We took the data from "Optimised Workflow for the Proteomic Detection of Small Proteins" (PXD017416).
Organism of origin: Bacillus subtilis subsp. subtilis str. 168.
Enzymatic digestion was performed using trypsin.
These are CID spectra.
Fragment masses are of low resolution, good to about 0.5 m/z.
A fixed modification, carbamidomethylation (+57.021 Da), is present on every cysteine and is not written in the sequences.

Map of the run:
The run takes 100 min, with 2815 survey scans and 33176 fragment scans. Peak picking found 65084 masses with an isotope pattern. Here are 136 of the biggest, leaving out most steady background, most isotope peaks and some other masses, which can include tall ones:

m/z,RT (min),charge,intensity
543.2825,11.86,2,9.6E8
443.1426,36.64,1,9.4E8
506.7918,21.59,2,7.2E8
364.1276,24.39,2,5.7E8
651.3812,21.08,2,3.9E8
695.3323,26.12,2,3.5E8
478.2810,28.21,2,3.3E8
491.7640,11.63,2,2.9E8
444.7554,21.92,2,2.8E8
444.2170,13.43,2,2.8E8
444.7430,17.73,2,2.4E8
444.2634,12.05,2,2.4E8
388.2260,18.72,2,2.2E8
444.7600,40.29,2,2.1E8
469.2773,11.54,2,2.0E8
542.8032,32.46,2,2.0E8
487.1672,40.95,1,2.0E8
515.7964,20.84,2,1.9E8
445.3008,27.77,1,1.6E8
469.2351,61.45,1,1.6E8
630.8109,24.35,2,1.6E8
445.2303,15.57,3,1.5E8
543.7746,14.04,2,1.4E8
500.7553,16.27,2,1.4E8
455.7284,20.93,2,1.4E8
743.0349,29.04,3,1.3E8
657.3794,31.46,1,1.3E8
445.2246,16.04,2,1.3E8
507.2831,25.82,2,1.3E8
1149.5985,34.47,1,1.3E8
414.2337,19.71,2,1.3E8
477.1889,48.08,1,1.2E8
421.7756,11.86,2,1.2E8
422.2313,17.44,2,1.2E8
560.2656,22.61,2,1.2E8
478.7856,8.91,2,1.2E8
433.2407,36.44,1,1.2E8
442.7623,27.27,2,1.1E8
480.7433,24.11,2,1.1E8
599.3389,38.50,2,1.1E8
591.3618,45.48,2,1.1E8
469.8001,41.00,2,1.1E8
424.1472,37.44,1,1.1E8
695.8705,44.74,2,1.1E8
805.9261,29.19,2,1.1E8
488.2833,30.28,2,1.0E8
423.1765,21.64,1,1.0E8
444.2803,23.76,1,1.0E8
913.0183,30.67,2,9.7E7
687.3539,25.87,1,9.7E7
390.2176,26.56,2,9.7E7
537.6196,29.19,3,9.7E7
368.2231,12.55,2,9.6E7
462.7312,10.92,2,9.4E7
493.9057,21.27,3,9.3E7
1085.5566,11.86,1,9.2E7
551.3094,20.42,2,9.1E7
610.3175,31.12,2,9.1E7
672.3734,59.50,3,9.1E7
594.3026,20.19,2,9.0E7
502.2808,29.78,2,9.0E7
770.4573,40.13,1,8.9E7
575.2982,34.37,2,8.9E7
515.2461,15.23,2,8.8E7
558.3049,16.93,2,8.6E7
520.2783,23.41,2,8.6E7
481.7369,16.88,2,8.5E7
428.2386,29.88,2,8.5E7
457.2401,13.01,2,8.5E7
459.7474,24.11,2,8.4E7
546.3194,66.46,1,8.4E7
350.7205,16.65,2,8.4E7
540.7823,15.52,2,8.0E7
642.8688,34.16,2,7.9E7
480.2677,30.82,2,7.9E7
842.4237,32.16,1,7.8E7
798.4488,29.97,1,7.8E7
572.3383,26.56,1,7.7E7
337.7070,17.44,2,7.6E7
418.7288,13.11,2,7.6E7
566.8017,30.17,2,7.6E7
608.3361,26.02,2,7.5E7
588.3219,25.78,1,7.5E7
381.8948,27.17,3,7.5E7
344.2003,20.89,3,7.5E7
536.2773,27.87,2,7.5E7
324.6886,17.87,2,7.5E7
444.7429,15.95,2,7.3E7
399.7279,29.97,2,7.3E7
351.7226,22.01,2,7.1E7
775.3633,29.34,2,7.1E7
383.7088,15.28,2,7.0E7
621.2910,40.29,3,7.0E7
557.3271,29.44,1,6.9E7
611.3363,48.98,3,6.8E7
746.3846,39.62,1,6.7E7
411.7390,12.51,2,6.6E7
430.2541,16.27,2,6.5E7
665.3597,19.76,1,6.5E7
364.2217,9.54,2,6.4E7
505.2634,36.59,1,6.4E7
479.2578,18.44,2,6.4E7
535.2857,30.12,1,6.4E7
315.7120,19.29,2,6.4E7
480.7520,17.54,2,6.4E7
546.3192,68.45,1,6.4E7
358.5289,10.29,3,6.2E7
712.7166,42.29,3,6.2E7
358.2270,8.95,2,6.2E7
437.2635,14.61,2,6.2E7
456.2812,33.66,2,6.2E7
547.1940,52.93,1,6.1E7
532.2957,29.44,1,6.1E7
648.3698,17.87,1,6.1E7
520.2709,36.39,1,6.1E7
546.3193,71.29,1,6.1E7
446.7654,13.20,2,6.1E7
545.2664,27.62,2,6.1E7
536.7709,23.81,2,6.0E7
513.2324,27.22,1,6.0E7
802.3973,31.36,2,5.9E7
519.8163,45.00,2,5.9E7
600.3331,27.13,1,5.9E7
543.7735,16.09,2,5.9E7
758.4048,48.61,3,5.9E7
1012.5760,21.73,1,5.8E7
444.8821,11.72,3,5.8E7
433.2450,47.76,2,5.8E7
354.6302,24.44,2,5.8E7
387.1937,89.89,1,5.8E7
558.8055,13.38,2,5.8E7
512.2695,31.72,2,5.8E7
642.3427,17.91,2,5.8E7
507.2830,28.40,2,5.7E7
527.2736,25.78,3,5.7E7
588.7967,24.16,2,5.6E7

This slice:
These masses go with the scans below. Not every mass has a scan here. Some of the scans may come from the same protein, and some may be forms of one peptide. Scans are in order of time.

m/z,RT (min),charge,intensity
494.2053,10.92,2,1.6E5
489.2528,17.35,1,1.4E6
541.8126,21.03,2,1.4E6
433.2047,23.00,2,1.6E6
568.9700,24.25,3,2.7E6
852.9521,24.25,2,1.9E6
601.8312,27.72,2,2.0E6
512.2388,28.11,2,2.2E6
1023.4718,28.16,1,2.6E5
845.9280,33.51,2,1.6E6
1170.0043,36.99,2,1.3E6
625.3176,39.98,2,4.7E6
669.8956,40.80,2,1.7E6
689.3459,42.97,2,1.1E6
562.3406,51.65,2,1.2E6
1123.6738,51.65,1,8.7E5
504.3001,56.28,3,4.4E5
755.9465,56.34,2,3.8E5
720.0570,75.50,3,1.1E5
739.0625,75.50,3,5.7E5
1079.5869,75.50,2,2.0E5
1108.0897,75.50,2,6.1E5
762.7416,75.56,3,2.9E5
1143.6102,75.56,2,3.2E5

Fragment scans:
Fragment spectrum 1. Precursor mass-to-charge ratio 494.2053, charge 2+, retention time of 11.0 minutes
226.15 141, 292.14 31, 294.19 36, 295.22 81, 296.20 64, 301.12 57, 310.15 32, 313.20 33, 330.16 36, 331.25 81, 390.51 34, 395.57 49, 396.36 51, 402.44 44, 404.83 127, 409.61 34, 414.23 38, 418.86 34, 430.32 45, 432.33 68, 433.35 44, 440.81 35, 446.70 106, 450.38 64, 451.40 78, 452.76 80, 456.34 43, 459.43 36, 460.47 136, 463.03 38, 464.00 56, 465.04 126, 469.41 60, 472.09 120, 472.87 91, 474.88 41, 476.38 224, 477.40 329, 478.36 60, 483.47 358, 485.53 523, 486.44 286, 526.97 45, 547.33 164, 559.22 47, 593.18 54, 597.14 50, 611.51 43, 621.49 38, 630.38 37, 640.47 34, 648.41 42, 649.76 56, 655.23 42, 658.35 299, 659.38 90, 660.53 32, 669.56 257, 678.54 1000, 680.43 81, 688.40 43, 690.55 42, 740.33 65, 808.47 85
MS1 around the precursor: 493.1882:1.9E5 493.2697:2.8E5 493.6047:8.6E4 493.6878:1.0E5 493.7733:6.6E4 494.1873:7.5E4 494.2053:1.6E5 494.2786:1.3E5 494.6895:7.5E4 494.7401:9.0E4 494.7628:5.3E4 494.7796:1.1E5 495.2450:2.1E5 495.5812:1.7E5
Interpretation: CSFCGKTQ (prob. 0.30)
Source protein: ATP-dependent Clp protease ATP-binding subunit ClpX (clpX, P50866), if the peptide is right
Fragment matches:
485.53  p-H2O 2+
593.18  y5

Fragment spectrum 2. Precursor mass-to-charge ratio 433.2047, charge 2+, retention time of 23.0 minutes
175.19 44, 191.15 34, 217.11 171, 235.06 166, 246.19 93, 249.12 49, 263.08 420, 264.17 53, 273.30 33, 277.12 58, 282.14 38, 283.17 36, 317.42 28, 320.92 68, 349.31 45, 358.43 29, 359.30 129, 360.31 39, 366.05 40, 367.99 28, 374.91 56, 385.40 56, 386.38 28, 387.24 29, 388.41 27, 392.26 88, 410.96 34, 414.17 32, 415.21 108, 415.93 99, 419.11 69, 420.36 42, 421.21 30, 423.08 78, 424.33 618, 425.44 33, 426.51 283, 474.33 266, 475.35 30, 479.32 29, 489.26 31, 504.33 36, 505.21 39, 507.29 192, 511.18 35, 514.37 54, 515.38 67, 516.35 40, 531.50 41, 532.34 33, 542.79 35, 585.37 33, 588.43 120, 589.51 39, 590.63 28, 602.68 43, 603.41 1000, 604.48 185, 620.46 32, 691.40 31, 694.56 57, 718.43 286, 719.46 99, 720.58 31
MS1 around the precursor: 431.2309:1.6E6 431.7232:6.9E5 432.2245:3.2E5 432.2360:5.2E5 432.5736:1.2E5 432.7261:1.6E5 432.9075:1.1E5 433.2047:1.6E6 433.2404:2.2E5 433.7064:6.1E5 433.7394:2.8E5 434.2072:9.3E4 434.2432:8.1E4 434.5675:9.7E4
Interpretation: FDEDLAR (prob. 0.99)
Source protein: N5-carboxyaminoimidazole ribonucleotide mutase (purE, P12044)
Fragment matches:
175.19  y1
235.06  a2
246.19  y2
263.08  b2
359.30  y3
360.31  y3 iso1
392.26  b3
424.33  p-H2O 2+
474.33  y4
475.35  y4 iso1
489.26  b4-H2O
507.29  b4
585.37  y5-H2O
603.41  y5
604.48  y5 iso1
691.40  b6
718.43  y6
719.46  y6 iso1

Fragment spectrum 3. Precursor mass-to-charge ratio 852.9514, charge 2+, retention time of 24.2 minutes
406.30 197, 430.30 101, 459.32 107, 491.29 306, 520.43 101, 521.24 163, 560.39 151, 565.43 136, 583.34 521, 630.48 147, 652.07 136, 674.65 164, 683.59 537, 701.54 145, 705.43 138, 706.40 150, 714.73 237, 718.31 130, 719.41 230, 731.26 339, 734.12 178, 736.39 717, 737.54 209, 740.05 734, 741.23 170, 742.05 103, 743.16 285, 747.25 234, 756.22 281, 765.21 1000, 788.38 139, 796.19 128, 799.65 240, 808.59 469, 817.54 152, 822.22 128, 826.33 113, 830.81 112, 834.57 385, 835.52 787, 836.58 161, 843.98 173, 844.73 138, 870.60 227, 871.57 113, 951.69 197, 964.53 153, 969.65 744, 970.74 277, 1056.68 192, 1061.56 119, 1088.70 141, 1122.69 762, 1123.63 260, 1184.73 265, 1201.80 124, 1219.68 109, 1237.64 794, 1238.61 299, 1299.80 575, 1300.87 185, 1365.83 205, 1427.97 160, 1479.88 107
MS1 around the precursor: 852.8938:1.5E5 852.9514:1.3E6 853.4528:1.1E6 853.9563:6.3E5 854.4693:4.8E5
Interpretation: LLLKDGTEVSQDKTSA (prob. 0.99)
Source protein: ATP-dependent Clp protease ATP-binding subunit ClpX (clpX, P50866)
Fragment matches:
406.30  y4
521.24  y5
565.43  b5-H2O
583.34  b5
683.59  y13 2+
719.41  y7-NH3
736.39  y7
737.54  y7 iso1
740.05  y14 2+
765.21  b14 2+
808.59  b15 2+
817.54  y8-H2O
835.52  y8
836.58  y8 iso1
843.98  p-H2O 2+
870.60  b8
871.57  b8 iso1
951.69  b9-H2O
964.53  y9
969.65  b9
970.74  b9 iso1
1056.68  b10
1122.69  y11
1123.63  y11 iso1
1184.73  b11
1219.68  y12-H2O
1237.64  y12
1238.61  y12 iso1
1299.80  b12
1300.87  b12 iso1
1365.83  y13
1427.97  b13

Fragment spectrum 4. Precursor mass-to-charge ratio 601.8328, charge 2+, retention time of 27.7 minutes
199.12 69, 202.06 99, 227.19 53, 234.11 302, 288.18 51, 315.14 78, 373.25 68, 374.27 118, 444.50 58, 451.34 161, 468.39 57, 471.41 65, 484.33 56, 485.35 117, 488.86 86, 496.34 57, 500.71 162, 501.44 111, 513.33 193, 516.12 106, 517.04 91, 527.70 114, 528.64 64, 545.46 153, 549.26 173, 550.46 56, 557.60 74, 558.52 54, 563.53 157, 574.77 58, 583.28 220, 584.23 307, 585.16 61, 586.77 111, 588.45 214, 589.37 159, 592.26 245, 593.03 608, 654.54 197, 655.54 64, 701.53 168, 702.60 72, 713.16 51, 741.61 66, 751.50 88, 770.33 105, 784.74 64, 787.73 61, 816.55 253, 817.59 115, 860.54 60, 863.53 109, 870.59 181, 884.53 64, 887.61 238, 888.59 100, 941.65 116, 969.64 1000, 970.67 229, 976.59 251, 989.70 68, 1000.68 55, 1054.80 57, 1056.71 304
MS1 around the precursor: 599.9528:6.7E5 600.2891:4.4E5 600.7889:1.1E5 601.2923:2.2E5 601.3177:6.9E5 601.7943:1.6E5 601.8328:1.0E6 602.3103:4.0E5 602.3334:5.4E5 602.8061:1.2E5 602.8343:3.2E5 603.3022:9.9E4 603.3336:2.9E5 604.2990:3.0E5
Against scan 3, the neutral mass is about 502.24 Da lighter. Recurring here: that scan's b8, b9 and b10. Moved by the same mass, divided by the ion's charge: that scan's y7 to 234.11 (y2 here), y13 to 863.53 (y8 here), y14 2+ to 488.86 (y9 2+ here).
Interpretation: LLLKDGTEVSQ (prob. 0.99)
Source protein: ATP-dependent Clp protease ATP-binding subunit ClpX (clpX, P50866)
Fragment matches:
227.19  b2
234.11  y2
451.34  b4-NH3
468.39  b4
485.35  b9 2+
488.86  y9 2+
545.46  y10 2+
593.03  p-H2O 2+
741.61  b7
863.53  y8
870.59  b8
941.65  a9
969.64  b9
970.67  b9 iso1
976.59  y9
1056.71  b10

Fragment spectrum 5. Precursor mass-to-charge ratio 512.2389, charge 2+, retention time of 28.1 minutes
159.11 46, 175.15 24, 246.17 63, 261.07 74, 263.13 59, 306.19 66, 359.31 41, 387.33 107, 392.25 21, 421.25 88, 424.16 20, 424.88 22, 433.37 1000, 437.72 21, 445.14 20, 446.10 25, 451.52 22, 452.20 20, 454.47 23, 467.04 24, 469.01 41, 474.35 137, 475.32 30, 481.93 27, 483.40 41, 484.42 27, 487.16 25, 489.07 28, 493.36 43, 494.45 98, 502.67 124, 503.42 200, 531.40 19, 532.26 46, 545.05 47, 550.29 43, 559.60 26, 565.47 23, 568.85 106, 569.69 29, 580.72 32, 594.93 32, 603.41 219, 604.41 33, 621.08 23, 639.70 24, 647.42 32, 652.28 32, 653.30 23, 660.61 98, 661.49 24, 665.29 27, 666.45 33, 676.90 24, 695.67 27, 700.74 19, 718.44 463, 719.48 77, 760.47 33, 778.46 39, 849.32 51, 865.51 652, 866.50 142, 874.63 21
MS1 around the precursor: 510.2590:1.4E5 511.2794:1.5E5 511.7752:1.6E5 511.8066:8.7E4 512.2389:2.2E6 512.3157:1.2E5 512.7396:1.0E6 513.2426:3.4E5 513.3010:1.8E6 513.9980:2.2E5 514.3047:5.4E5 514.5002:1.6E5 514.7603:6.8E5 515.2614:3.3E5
Against scan 2, the neutral mass is about 158.07 Da heavier. Recurring here: scan 2's y1, y2, y3, y4, y5 and y6. Moved by the same mass: that scan's b2 to 421.25 (b4 here), b3 to 550.29 (b5 here), b4 to 665.29 (b6 here).
Interpretation: SAFDEDLAR (prob. 0.99)
Source protein: N5-carboxyaminoimidazole ribonucleotide mutase (purE, P12044)
Fragment matches:
159.11  b2
175.15  y1
246.17  y2
306.19  b3
359.31  y3
421.25  b4
433.37  y7 2+
474.35  y4
475.32  y4 iso1
503.42  p-H2O 2+
532.26  b5-H2O
550.29  b5
603.41  y5
604.41  y5 iso1
665.29  b6
718.44  y6
719.48  y6 iso1
760.47  b7-H2O
778.46  b7
865.51  y7
866.50  y7 iso1

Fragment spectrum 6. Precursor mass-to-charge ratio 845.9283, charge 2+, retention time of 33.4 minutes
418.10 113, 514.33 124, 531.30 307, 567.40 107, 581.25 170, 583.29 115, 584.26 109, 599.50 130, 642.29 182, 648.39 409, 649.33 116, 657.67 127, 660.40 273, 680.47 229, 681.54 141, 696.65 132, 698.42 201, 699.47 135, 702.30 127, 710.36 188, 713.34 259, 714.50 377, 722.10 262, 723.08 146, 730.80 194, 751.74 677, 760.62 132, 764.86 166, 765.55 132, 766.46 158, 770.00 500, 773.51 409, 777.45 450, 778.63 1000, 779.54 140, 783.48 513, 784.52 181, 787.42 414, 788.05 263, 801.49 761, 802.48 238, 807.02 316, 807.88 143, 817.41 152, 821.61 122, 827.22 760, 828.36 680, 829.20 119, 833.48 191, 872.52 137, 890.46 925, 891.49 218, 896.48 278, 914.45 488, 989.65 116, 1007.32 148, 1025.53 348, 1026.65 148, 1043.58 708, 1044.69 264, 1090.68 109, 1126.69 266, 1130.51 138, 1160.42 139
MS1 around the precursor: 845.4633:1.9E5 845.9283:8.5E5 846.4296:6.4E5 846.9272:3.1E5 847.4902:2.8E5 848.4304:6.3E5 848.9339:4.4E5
Interpretation: ENTKQTVLESSDQLV (prob. 0.99)
Source protein: N5-carboxyaminoimidazole ribonucleotide mutase (purE, P12044)
Fragment matches:
583.29  b5-H2O
648.39  y6
649.33  y6 iso1
702.30  b6
777.45  y7
783.48  b7-H2O
784.52  b7-H2O iso1
787.42  b14 2+
801.49  b7
802.48  b7 iso1
872.52  y8-H2O
890.46  y8
891.49  y8 iso1
896.48  b8-H2O
914.45  b8
989.65  y9
1025.53  b9-H2O
1026.65  b9-H2O iso1
1043.58  b9
1044.69  b9 iso1
1090.68  y10

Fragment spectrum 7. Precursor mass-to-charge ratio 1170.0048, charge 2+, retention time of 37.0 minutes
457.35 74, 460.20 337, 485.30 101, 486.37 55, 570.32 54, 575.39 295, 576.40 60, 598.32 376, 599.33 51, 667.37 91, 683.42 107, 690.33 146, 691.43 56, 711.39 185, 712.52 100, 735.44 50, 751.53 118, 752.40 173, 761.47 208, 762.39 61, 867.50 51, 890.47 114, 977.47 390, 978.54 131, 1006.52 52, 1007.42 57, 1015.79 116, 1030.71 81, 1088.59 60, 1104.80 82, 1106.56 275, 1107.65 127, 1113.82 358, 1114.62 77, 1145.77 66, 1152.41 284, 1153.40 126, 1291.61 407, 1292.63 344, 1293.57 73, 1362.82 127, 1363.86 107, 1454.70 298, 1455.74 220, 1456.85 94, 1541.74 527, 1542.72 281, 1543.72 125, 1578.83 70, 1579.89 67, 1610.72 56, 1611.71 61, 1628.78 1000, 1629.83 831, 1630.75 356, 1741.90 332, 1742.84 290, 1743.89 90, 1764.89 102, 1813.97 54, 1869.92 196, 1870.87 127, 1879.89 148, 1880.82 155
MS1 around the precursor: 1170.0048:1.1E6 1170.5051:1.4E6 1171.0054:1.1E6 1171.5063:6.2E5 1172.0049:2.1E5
Interpretation: IPVCGAISSYNAESEADDMGPR (prob. 0.99)
Source protein: Putative NADP-dependent oxidoreductase YfmJ (yfmJ, O34812)
Fragment matches:
460.20  y4
570.32  a6
575.39  y5
576.40  y5 iso1
598.32  b6
599.33  b6 iso1
683.42  a7
690.33  y6
691.43  y6 iso1
711.39  b7
712.52  b7 iso1
761.47  y7
762.39  y7 iso1
867.50  b9-H2O
890.47  y8
977.47  y9
978.54  y9 iso1
1006.52  y19-H2O 2+
1015.79  y19 2+
1030.71  b10-H2O
1088.59  y10-H2O
1104.80  y21-H2O 2+
1106.56  y10
1107.65  y10 iso1
1113.82  y21 2+
1145.77  b11-NH3
1291.61  y12
1292.63  y12 iso1
1362.82  b13
1363.86  b13 iso1
1454.70  y13
1455.74  y13 iso1
1541.74  y14
1542.72  y14 iso1
1578.83  b15
1579.89  b15 iso1
1610.72  y15-H2O
1611.71  y15-NH3
1628.78  y15
1629.83  y15 iso1
1741.90  y16
1742.84  y16 iso1
1764.89  b17
1869.92  y18
1870.87  y18 iso1
1879.89  b18
1880.82  b18 iso1

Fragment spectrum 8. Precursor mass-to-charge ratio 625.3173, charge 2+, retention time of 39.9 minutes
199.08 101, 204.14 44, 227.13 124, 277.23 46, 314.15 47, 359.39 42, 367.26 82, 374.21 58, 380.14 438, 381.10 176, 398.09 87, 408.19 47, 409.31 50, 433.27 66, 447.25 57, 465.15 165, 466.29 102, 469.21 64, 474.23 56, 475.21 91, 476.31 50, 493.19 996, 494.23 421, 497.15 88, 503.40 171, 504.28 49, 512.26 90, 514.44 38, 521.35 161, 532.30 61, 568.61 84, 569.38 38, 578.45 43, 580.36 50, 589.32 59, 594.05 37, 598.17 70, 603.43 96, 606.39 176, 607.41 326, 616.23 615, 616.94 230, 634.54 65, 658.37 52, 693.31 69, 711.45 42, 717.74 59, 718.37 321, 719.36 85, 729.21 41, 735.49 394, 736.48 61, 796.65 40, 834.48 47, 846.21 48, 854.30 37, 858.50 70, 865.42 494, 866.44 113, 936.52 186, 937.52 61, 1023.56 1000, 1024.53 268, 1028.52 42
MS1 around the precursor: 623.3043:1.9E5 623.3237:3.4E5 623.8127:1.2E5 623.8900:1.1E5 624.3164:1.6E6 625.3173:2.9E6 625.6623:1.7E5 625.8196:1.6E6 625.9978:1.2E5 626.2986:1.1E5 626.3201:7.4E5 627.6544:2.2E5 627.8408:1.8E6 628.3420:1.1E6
Against scan 5, this peptide measures about 226.16 Da heavier. Recurring here: that scan's y3, y4, y5, y6, y7 and y7 2+. Moved by the same mass: that scan's b3 to 532.30 (b5 here).
Interpretation: ILSAFDEDLAR (prob. 0.90)
Source protein: N5-carboxyaminoimidazole ribonucleotide mutase (purE, P12044)
Fragment matches:
199.08  a2
227.13  b2
314.15  b3
359.39  y3
367.26  b4-H2O
433.27  y7 2+
474.23  y4
503.40  y9-H2O 2+
512.26  y9 2+
514.44  b5-H2O
532.30  b5
603.43  y5
616.23  p-H2O 2+
718.37  y6
719.36  y6 iso1
865.42  y7
866.44  y7 iso1
936.52  y8
937.52  y8 iso1
1023.56  y9
1024.53  y9 iso1

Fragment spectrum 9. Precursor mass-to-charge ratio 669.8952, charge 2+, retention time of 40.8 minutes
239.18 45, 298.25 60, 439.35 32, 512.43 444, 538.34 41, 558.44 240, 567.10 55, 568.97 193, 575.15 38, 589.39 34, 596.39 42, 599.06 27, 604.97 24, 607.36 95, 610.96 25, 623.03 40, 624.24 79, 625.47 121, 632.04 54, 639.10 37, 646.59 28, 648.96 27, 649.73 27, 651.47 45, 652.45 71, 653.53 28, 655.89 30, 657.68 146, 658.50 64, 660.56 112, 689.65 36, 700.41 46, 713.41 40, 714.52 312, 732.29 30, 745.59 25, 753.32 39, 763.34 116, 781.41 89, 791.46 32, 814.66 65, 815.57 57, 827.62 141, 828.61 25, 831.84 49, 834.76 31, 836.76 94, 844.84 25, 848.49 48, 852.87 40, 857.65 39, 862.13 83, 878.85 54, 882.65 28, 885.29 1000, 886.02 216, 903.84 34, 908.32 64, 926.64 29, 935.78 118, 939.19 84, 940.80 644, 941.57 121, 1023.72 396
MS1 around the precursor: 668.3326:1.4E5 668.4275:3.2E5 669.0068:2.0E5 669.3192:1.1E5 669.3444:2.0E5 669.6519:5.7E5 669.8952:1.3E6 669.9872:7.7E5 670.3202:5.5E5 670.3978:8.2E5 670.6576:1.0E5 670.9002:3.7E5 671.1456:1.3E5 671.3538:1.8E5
Interpretation: TTLPVIGVPVQSK (prob. 0.90)
Source protein: N5-carboxyaminoimidazole ribonucleotide mutase (purE, P12044)
Fragment matches:
298.25  b3-H2O
512.43  b5
558.44  y5
568.97  y11 2+
625.47  b6
657.68  y6
658.50  y6 iso1
714.52  y7
827.62  y8
828.61  y8 iso1
926.64  y9
1023.72  y10

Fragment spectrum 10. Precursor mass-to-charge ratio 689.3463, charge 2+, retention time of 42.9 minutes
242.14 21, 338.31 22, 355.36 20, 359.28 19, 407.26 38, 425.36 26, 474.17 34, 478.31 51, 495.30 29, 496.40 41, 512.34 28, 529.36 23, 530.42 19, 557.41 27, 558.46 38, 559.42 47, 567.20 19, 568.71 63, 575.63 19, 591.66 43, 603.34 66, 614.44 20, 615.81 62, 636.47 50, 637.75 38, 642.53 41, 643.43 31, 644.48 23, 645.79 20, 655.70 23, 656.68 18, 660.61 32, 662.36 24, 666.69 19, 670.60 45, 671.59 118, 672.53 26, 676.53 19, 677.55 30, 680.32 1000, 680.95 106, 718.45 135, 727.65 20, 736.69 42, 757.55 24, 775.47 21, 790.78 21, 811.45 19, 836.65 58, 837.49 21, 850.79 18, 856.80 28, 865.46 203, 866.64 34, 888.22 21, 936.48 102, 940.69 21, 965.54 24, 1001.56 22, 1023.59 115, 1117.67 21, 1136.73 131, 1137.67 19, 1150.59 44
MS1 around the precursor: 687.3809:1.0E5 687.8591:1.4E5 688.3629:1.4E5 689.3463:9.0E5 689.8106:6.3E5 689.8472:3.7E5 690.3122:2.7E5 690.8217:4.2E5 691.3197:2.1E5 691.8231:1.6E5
Against scan 8, this peptide measures about 128.06 Da heavier. Shared peaks include scan 8's y3, y4, y5, y6, y7, y8, y9 and y9 2+. Shifted by that mass: that scan's b2 to 355.36 (b3 here), b5 to 660.61 (b6 here).
Interpretation: QILSAFDEDLAR (prob. 0.90)
Source protein: N5-carboxyaminoimidazole ribonucleotide mutase (purE, P12044)
Fragment matches:
242.14  b2
338.31  b3-NH3
355.36  b3
359.28  y3
425.36  b4-NH3
474.17  y4
495.30  b5-H2O
496.40  b5-NH3
512.34  y9 2+
603.34  y5
642.53  b6-H2O
660.61  b6
680.32  p-H2O 2+
718.45  y6
757.55  b7-H2O
775.47  b7
865.46  y7
866.64  y7 iso1
936.48  y8
1001.56  b9-H2O
1023.59  y9
1136.73  y10
1137.67  y10 iso1

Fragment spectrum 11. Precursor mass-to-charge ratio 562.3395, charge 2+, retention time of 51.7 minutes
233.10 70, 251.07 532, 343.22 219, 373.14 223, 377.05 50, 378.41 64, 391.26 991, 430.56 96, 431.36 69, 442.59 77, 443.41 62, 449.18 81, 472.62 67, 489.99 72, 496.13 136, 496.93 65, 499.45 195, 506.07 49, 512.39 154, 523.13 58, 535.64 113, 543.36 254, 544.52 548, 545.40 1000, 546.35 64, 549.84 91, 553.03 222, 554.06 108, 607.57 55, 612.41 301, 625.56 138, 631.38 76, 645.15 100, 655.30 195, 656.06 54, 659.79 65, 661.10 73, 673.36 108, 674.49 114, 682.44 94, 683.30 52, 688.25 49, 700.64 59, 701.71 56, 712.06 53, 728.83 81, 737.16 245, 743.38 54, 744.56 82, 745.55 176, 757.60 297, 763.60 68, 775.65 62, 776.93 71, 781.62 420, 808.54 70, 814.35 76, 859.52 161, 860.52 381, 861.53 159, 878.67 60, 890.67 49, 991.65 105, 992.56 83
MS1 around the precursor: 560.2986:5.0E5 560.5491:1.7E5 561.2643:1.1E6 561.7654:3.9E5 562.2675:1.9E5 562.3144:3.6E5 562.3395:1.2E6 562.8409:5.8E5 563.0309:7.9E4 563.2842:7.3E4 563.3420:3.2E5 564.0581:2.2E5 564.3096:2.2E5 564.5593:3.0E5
Relative to scan 9, this peptide measures about 215.11 Da lighter. Shared peaks include scan 9's b5 and b6. Shifted by that mass: scan 9's y5 to 343.22 (y3 here), y7 to 499.45 (y5 here), y8 to 612.41 (y6 here), y10 to 808.54 (y8 here).
Interpretation: TTLPVIGVPVQ (prob. 0.99)
Source protein: N5-carboxyaminoimidazole ribonucleotide mutase (purE, P12044)
Fragment matches:
343.22  y3
499.45  y5
512.39  b5
607.57  b6-H2O
612.41  y6
625.56  b6
682.44  b7
683.30  b7 iso1
763.60  b8-H2O
781.62  b8
808.54  y8
860.52  b9-H2O
861.53  b9-H2O iso1
878.67  b9

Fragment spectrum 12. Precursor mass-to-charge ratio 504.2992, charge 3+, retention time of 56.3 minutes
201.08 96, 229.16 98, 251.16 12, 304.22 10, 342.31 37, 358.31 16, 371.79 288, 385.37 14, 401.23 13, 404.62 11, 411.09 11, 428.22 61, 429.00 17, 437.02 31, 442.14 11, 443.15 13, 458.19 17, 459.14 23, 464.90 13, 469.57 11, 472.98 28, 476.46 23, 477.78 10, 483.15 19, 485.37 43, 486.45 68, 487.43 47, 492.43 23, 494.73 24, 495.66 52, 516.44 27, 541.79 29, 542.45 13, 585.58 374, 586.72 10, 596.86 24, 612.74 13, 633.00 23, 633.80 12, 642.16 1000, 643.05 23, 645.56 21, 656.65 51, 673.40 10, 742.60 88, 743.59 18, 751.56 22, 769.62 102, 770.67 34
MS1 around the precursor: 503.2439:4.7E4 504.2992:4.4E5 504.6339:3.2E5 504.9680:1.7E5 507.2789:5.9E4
Interpretation: DLLSKVLPEDLLR (prob. 0.99)
Source protein: ATP-dependent Clp protease ATP-binding subunit ClpX (clpX, P50866)
Fragment matches:
201.08  y3 2+ or a2
229.16  b2
342.31  b3
371.79  y6 2+
516.44  y4
585.58  y10 2+
633.00  y11-H2O 2+
642.16  y11 2+
645.56  y5
656.65  b6
742.60  y6
743.59  y6 iso1
751.56  b7-H2O
769.62  b7
770.67  b7 iso1

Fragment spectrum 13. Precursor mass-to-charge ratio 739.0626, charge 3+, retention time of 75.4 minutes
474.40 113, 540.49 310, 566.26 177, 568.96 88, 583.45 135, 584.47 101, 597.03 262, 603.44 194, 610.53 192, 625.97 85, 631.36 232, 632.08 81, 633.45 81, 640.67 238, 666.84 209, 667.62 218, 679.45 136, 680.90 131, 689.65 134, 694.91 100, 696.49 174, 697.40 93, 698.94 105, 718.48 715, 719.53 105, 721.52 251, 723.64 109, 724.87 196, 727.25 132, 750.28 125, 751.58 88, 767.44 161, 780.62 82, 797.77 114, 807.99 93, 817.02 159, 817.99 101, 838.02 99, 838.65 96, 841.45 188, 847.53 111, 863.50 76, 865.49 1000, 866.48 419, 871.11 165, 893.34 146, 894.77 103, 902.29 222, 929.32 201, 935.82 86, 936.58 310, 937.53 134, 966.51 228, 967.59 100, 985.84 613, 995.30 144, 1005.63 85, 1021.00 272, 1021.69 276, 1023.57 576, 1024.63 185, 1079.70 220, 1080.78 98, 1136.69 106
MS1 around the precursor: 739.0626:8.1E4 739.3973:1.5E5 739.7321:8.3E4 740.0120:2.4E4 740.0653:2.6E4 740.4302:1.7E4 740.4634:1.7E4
Against scan 10, this peptide measures about 837.49 Da heavier. Shared peaks include that scan's y4, y5, y6, y7, y8, y9 and y10.
Interpretation: GAVNAGLLAAQILSAFDEDLAR (prob. 0.99)
Source protein: N5-carboxyaminoimidazole ribonucleotide mutase (purE, P12044)
Fragment matches:
474.40  y4
540.49  b12 2+
583.45  b7
597.03  b13 2+
603.44  y5
640.67  b14 2+
679.45  b8-NH3
689.65  y12 2+
696.49  b8
697.40  b8 iso1
718.48  y6
719.53  y6 iso1
724.87  y13 2+
767.44  b9
817.02  y15 2+
838.65  b10
865.49  y7
866.48  y7 iso1
902.29  y17 2+
936.58  y8
966.51  b11
967.59  b11 iso1
985.84  b20 2+
1023.57  y9
1024.63  y9 iso1
1079.70  b12 or y21 2+
1136.69  y10

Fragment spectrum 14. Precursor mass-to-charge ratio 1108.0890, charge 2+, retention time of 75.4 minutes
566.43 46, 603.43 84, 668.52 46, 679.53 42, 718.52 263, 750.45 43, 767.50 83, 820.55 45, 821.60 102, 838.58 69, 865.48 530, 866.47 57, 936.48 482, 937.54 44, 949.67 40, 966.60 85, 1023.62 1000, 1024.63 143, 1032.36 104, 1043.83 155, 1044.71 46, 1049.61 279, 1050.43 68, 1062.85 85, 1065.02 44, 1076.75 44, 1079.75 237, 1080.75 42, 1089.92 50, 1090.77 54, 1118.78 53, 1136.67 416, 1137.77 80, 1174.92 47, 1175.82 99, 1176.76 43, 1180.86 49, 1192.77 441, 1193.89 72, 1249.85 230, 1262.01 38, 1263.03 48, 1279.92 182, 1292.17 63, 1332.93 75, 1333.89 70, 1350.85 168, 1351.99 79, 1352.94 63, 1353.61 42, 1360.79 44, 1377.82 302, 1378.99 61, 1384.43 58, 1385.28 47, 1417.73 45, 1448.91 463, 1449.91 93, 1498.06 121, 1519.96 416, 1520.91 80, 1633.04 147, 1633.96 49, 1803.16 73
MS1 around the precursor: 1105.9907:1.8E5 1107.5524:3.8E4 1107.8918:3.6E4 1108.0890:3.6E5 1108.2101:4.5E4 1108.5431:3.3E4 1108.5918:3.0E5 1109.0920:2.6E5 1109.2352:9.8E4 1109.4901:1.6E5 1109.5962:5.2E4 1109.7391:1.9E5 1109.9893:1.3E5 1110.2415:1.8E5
The same neutral mass as scan 13, in a different charge state and at about the same time. Shared peaks include scan 13's b10, b11, y5, y6, y7, y8, y9 and y10.
Interpretation: GAVNAGLLAAQILSAFDEDLAR (prob. 0.99)
Source protein: N5-carboxyaminoimidazole ribonucleotide mutase (purE, P12044)
Fragment matches:
566.43  b7-NH3
603.43  y5
668.52  a8
679.53  b8-NH3
718.52  y6
750.45  b9-NH3
767.50  b9
820.55  b10-H2O
821.60  b10-NH3
838.58  b10
865.48  y7
866.47  y7 iso1
936.48  y8
937.54  y8 iso1
949.67  b11-NH3
966.60  b11
1023.62  y9
1024.63  y9 iso1
1062.85  b12-NH3
1079.75  b12
1080.75  b12 iso1
1118.78  y10-H2O
1136.67  y10
1137.77  y10 iso1
1174.92  b13-H2O
1175.82  b13-NH3
1176.76  b13-NH3 iso1
1192.77  b13
1193.89  b13 iso1
1249.85  y11
1262.01  b14-H2O
1263.03  b14-NH3
1279.92  b14
1332.93  b15-H2O
1350.85  b15
1351.99  b15 iso1
1360.79  y12-NH3
1377.82  y12
1378.99  y12 iso1
1448.91  y13
1449.91  y13 iso1
1498.06  b16
1519.96  y14
1520.91  y14 iso1
1633.04  y15
1633.96  y15 iso1
1803.16  y17

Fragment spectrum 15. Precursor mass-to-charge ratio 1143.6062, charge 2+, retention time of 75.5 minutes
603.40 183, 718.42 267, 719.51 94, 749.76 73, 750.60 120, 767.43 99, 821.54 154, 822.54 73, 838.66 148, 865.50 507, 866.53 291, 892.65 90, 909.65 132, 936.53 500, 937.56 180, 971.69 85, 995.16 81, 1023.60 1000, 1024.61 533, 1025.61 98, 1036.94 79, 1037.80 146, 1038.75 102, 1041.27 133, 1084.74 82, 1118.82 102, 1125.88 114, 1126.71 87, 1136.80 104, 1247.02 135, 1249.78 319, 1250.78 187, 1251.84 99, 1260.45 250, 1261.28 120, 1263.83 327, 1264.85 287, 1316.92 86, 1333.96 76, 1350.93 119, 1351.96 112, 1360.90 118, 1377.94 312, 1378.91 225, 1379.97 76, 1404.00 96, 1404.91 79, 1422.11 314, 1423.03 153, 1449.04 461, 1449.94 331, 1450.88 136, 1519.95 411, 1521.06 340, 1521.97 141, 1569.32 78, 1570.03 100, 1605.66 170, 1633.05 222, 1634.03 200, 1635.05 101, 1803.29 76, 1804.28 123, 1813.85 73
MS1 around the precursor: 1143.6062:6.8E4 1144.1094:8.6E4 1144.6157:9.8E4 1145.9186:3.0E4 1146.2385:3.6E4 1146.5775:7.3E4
Against scan 13, this peptide measures about 71.03 Da heavier. Recurring here: that scan's y5, y6, y7, y8, y9 and y10. Shifted by that mass: scan 13's b8 to 767.43 (b9 here), b9 to 838.66 (b10 here), b10 to 909.65 (b11 here), b11 to 1037.80 (b12 here).
Interpretation: AGAVNAGLLAAQILSAFDEDLAR (prob. 0.99)
Source protein: N5-carboxyaminoimidazole ribonucleotide mutase (purE, P12044)
Fragment matches:
603.40  y5
718.42  y6
719.51  y6 iso1
750.60  b9-NH3
767.43  b9
821.54  b10-NH3
822.54  b10-NH3 iso1
838.66  b10
865.50  y7
866.53  y7 iso1
892.65  b11-NH3
909.65  b11
936.53  y8
937.56  y8 iso1
1023.60  y9
1024.61  y9 iso1
1037.80  b12
1038.75  b12 iso1
1136.80  y10
1249.78  y11
1250.78  y11 iso1
1263.83  b14
1264.85  b14 iso1
1333.96  b15-NH3
1350.93  b15
1351.96  b15 iso1
1377.94  y12
1378.91  y12 iso1
1404.00  b16-H2O
1422.11  b16
1423.03  b16 iso1
1449.04  y13
1449.94  y13 iso1
1519.95  y14
1521.06  y14 iso1
1633.05  y15
1634.03  y15 iso1

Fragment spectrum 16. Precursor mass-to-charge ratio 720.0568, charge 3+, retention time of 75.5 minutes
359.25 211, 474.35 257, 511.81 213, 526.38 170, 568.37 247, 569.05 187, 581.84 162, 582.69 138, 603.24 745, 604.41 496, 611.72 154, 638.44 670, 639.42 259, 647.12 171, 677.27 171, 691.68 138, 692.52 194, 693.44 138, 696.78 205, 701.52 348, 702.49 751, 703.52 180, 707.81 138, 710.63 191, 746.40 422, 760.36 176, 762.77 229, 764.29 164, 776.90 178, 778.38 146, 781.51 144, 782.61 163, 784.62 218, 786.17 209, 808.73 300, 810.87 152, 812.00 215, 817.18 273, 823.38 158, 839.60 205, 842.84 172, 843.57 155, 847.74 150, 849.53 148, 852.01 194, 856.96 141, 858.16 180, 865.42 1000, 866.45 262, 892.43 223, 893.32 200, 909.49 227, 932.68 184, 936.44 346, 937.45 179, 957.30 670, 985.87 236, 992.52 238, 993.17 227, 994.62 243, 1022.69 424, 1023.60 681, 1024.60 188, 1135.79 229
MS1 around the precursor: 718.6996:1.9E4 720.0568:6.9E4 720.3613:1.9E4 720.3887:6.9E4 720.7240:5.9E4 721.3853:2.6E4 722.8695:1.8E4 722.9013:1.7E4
Compared with scan 14, this peptide measures about 57.01 Da lighter. The two peak together, so the shorter may have broken off the longer in the ion source. Recurring here: that scan's y5, y7, y8 and y9. Shifted by that mass: that scan's b9 to 710.63 (b8 here), b10 to 781.51 (b9 here), b11 to 909.49 (b10 here), b12 to 1022.69 (b11 here), b13 to 1135.79 (b12 here).
Interpretation: AVNAGLLAAQILSAFDEDLAR (prob. 0.99)
Source protein: N5-carboxyaminoimidazole ribonucleotide mutase (purE, P12044)
Fragment matches:
359.25  y3
474.35  y4
511.81  b11 2+
526.38  b6
568.37  b12 2+
569.05  y10 2+
603.24  y5
638.44  b14-H2O 2+
692.52  b8-H2O
710.63  b8
760.36  y14 2+
778.38  b16 2+
781.51  b9
817.18  y15 2+
865.42  y7
866.45  y7 iso1
909.49  b10
936.44  y8
957.30  b19 2+
992.52  b20 2+
994.62  y19 2+
1022.69  b11
1023.60  y9
1024.60  y9 iso1
1135.79  b12

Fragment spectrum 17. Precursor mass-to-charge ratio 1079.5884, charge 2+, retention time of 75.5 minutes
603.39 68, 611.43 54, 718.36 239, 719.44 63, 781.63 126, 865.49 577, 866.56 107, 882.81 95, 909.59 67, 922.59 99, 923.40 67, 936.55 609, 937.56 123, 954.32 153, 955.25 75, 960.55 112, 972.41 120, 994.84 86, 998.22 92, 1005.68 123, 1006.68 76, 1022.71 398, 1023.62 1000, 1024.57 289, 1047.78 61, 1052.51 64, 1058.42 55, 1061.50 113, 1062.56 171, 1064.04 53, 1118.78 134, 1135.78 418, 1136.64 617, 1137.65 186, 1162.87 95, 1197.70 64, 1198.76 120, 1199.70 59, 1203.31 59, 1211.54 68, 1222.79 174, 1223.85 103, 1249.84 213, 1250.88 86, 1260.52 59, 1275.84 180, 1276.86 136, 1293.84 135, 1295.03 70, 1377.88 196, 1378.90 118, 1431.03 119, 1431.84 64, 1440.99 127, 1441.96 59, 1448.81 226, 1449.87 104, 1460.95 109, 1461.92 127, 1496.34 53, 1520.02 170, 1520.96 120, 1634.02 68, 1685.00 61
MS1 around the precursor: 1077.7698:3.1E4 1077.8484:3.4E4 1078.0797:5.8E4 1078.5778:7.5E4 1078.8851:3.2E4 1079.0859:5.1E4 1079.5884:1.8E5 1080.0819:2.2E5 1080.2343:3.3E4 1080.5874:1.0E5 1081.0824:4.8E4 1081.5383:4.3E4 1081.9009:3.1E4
The same neutral mass as scan 16, in a different charge state and at about the same time. Recurring here: scan 16's b10, b11, b12, y5, y7, y8, y9 and y19 2+.
Interpretation: AVNAGLLAAQILSAFDEDLAR (prob. 0.99)
Source protein: N5-carboxyaminoimidazole ribonucleotide mutase (purE, P12044)
Fragment matches:
603.39  y5
611.43  a7
718.36  y6
719.44  y6 iso1
781.63  b9
865.49  y7
866.56  y7 iso1
909.59  b10
936.55  y8
937.56  y8 iso1
994.84  y19 2+
1005.68  b11-NH3
1006.68  b11-NH3 iso1
1022.71  b11
1023.62  y9
1024.57  y9 iso1
1118.78  b12-NH3
1135.78  b12
1136.64  y10
1137.65  y10 iso1
1222.79  b13
1223.85  b13 iso1
1249.84  y11
1250.88  y11 iso1
1275.84  b14-H2O
1293.84  b14
1295.03  b14 iso1
1377.88  y12
1378.90  y12 iso1
1440.99  b15
1441.96  b15 iso1
1448.81  y13
1449.87  y13 iso1
1520.02  y14
1520.96  y14 iso1
1685.00  b17

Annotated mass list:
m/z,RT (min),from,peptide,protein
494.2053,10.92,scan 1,CSFCGKTQ (only a guess),"clpX, if the peptide is right"
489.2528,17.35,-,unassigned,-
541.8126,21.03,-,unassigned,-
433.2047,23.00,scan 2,FDEDLAR,purE
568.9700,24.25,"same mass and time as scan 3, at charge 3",LLLKDGTEVSQDKTSA,clpX
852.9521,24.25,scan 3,LLLKDGTEVSQDKTSA,clpX
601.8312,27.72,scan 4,LLLKDGTEVSQ,clpX
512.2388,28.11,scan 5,SAFDEDLAR,purE
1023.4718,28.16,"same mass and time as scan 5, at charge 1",SAFDEDLAR,purE
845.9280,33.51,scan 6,ENTKQTVLESSDQLV,purE
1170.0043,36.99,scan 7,IPVCGAISSYNAESEADDMGPR,yfmJ
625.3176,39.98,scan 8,ILSAFDEDLAR,purE
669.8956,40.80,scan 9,TTLPVIGVPVQSK,purE
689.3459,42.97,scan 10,QILSAFDEDLAR,purE
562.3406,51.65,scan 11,TTLPVIGVPVQ,purE
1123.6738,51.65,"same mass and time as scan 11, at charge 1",TTLPVIGVPVQ,purE
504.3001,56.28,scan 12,DLLSKVLPEDLLR,clpX
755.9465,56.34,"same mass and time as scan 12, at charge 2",DLLSKVLPEDLLR,clpX
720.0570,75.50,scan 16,AVNAGLLAAQILSAFDEDLAR,purE
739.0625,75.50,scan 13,GAVNAGLLAAQILSAFDEDLAR,purE
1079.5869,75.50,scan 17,AVNAGLLAAQILSAFDEDLAR,purE
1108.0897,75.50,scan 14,GAVNAGLLAAQILSAFDEDLAR,purE
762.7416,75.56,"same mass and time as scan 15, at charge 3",AGAVNAGLLAAQILSAFDEDLAR,purE
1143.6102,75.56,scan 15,AGAVNAGLLAAQILSAFDEDLAR,purE

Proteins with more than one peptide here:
- Scans 2, 5, 6, 8, 9, 10, 11, 13, 14, 15, 16 and 17: 10 peptides of N5-carboxyaminoimidazole ribonucleotide mutase (purE, P12044). These scans cover residues 79-91, 119-141 and 148-162 of its 162 residues.
- Scans 3, 4 and 12: 3 peptides of ATP-dependent Clp protease ATP-binding subunit ClpX (clpX, P50866). These scans cover residues 279-291 and 405-420 of its 420 residues. Scan 1 may belong here too.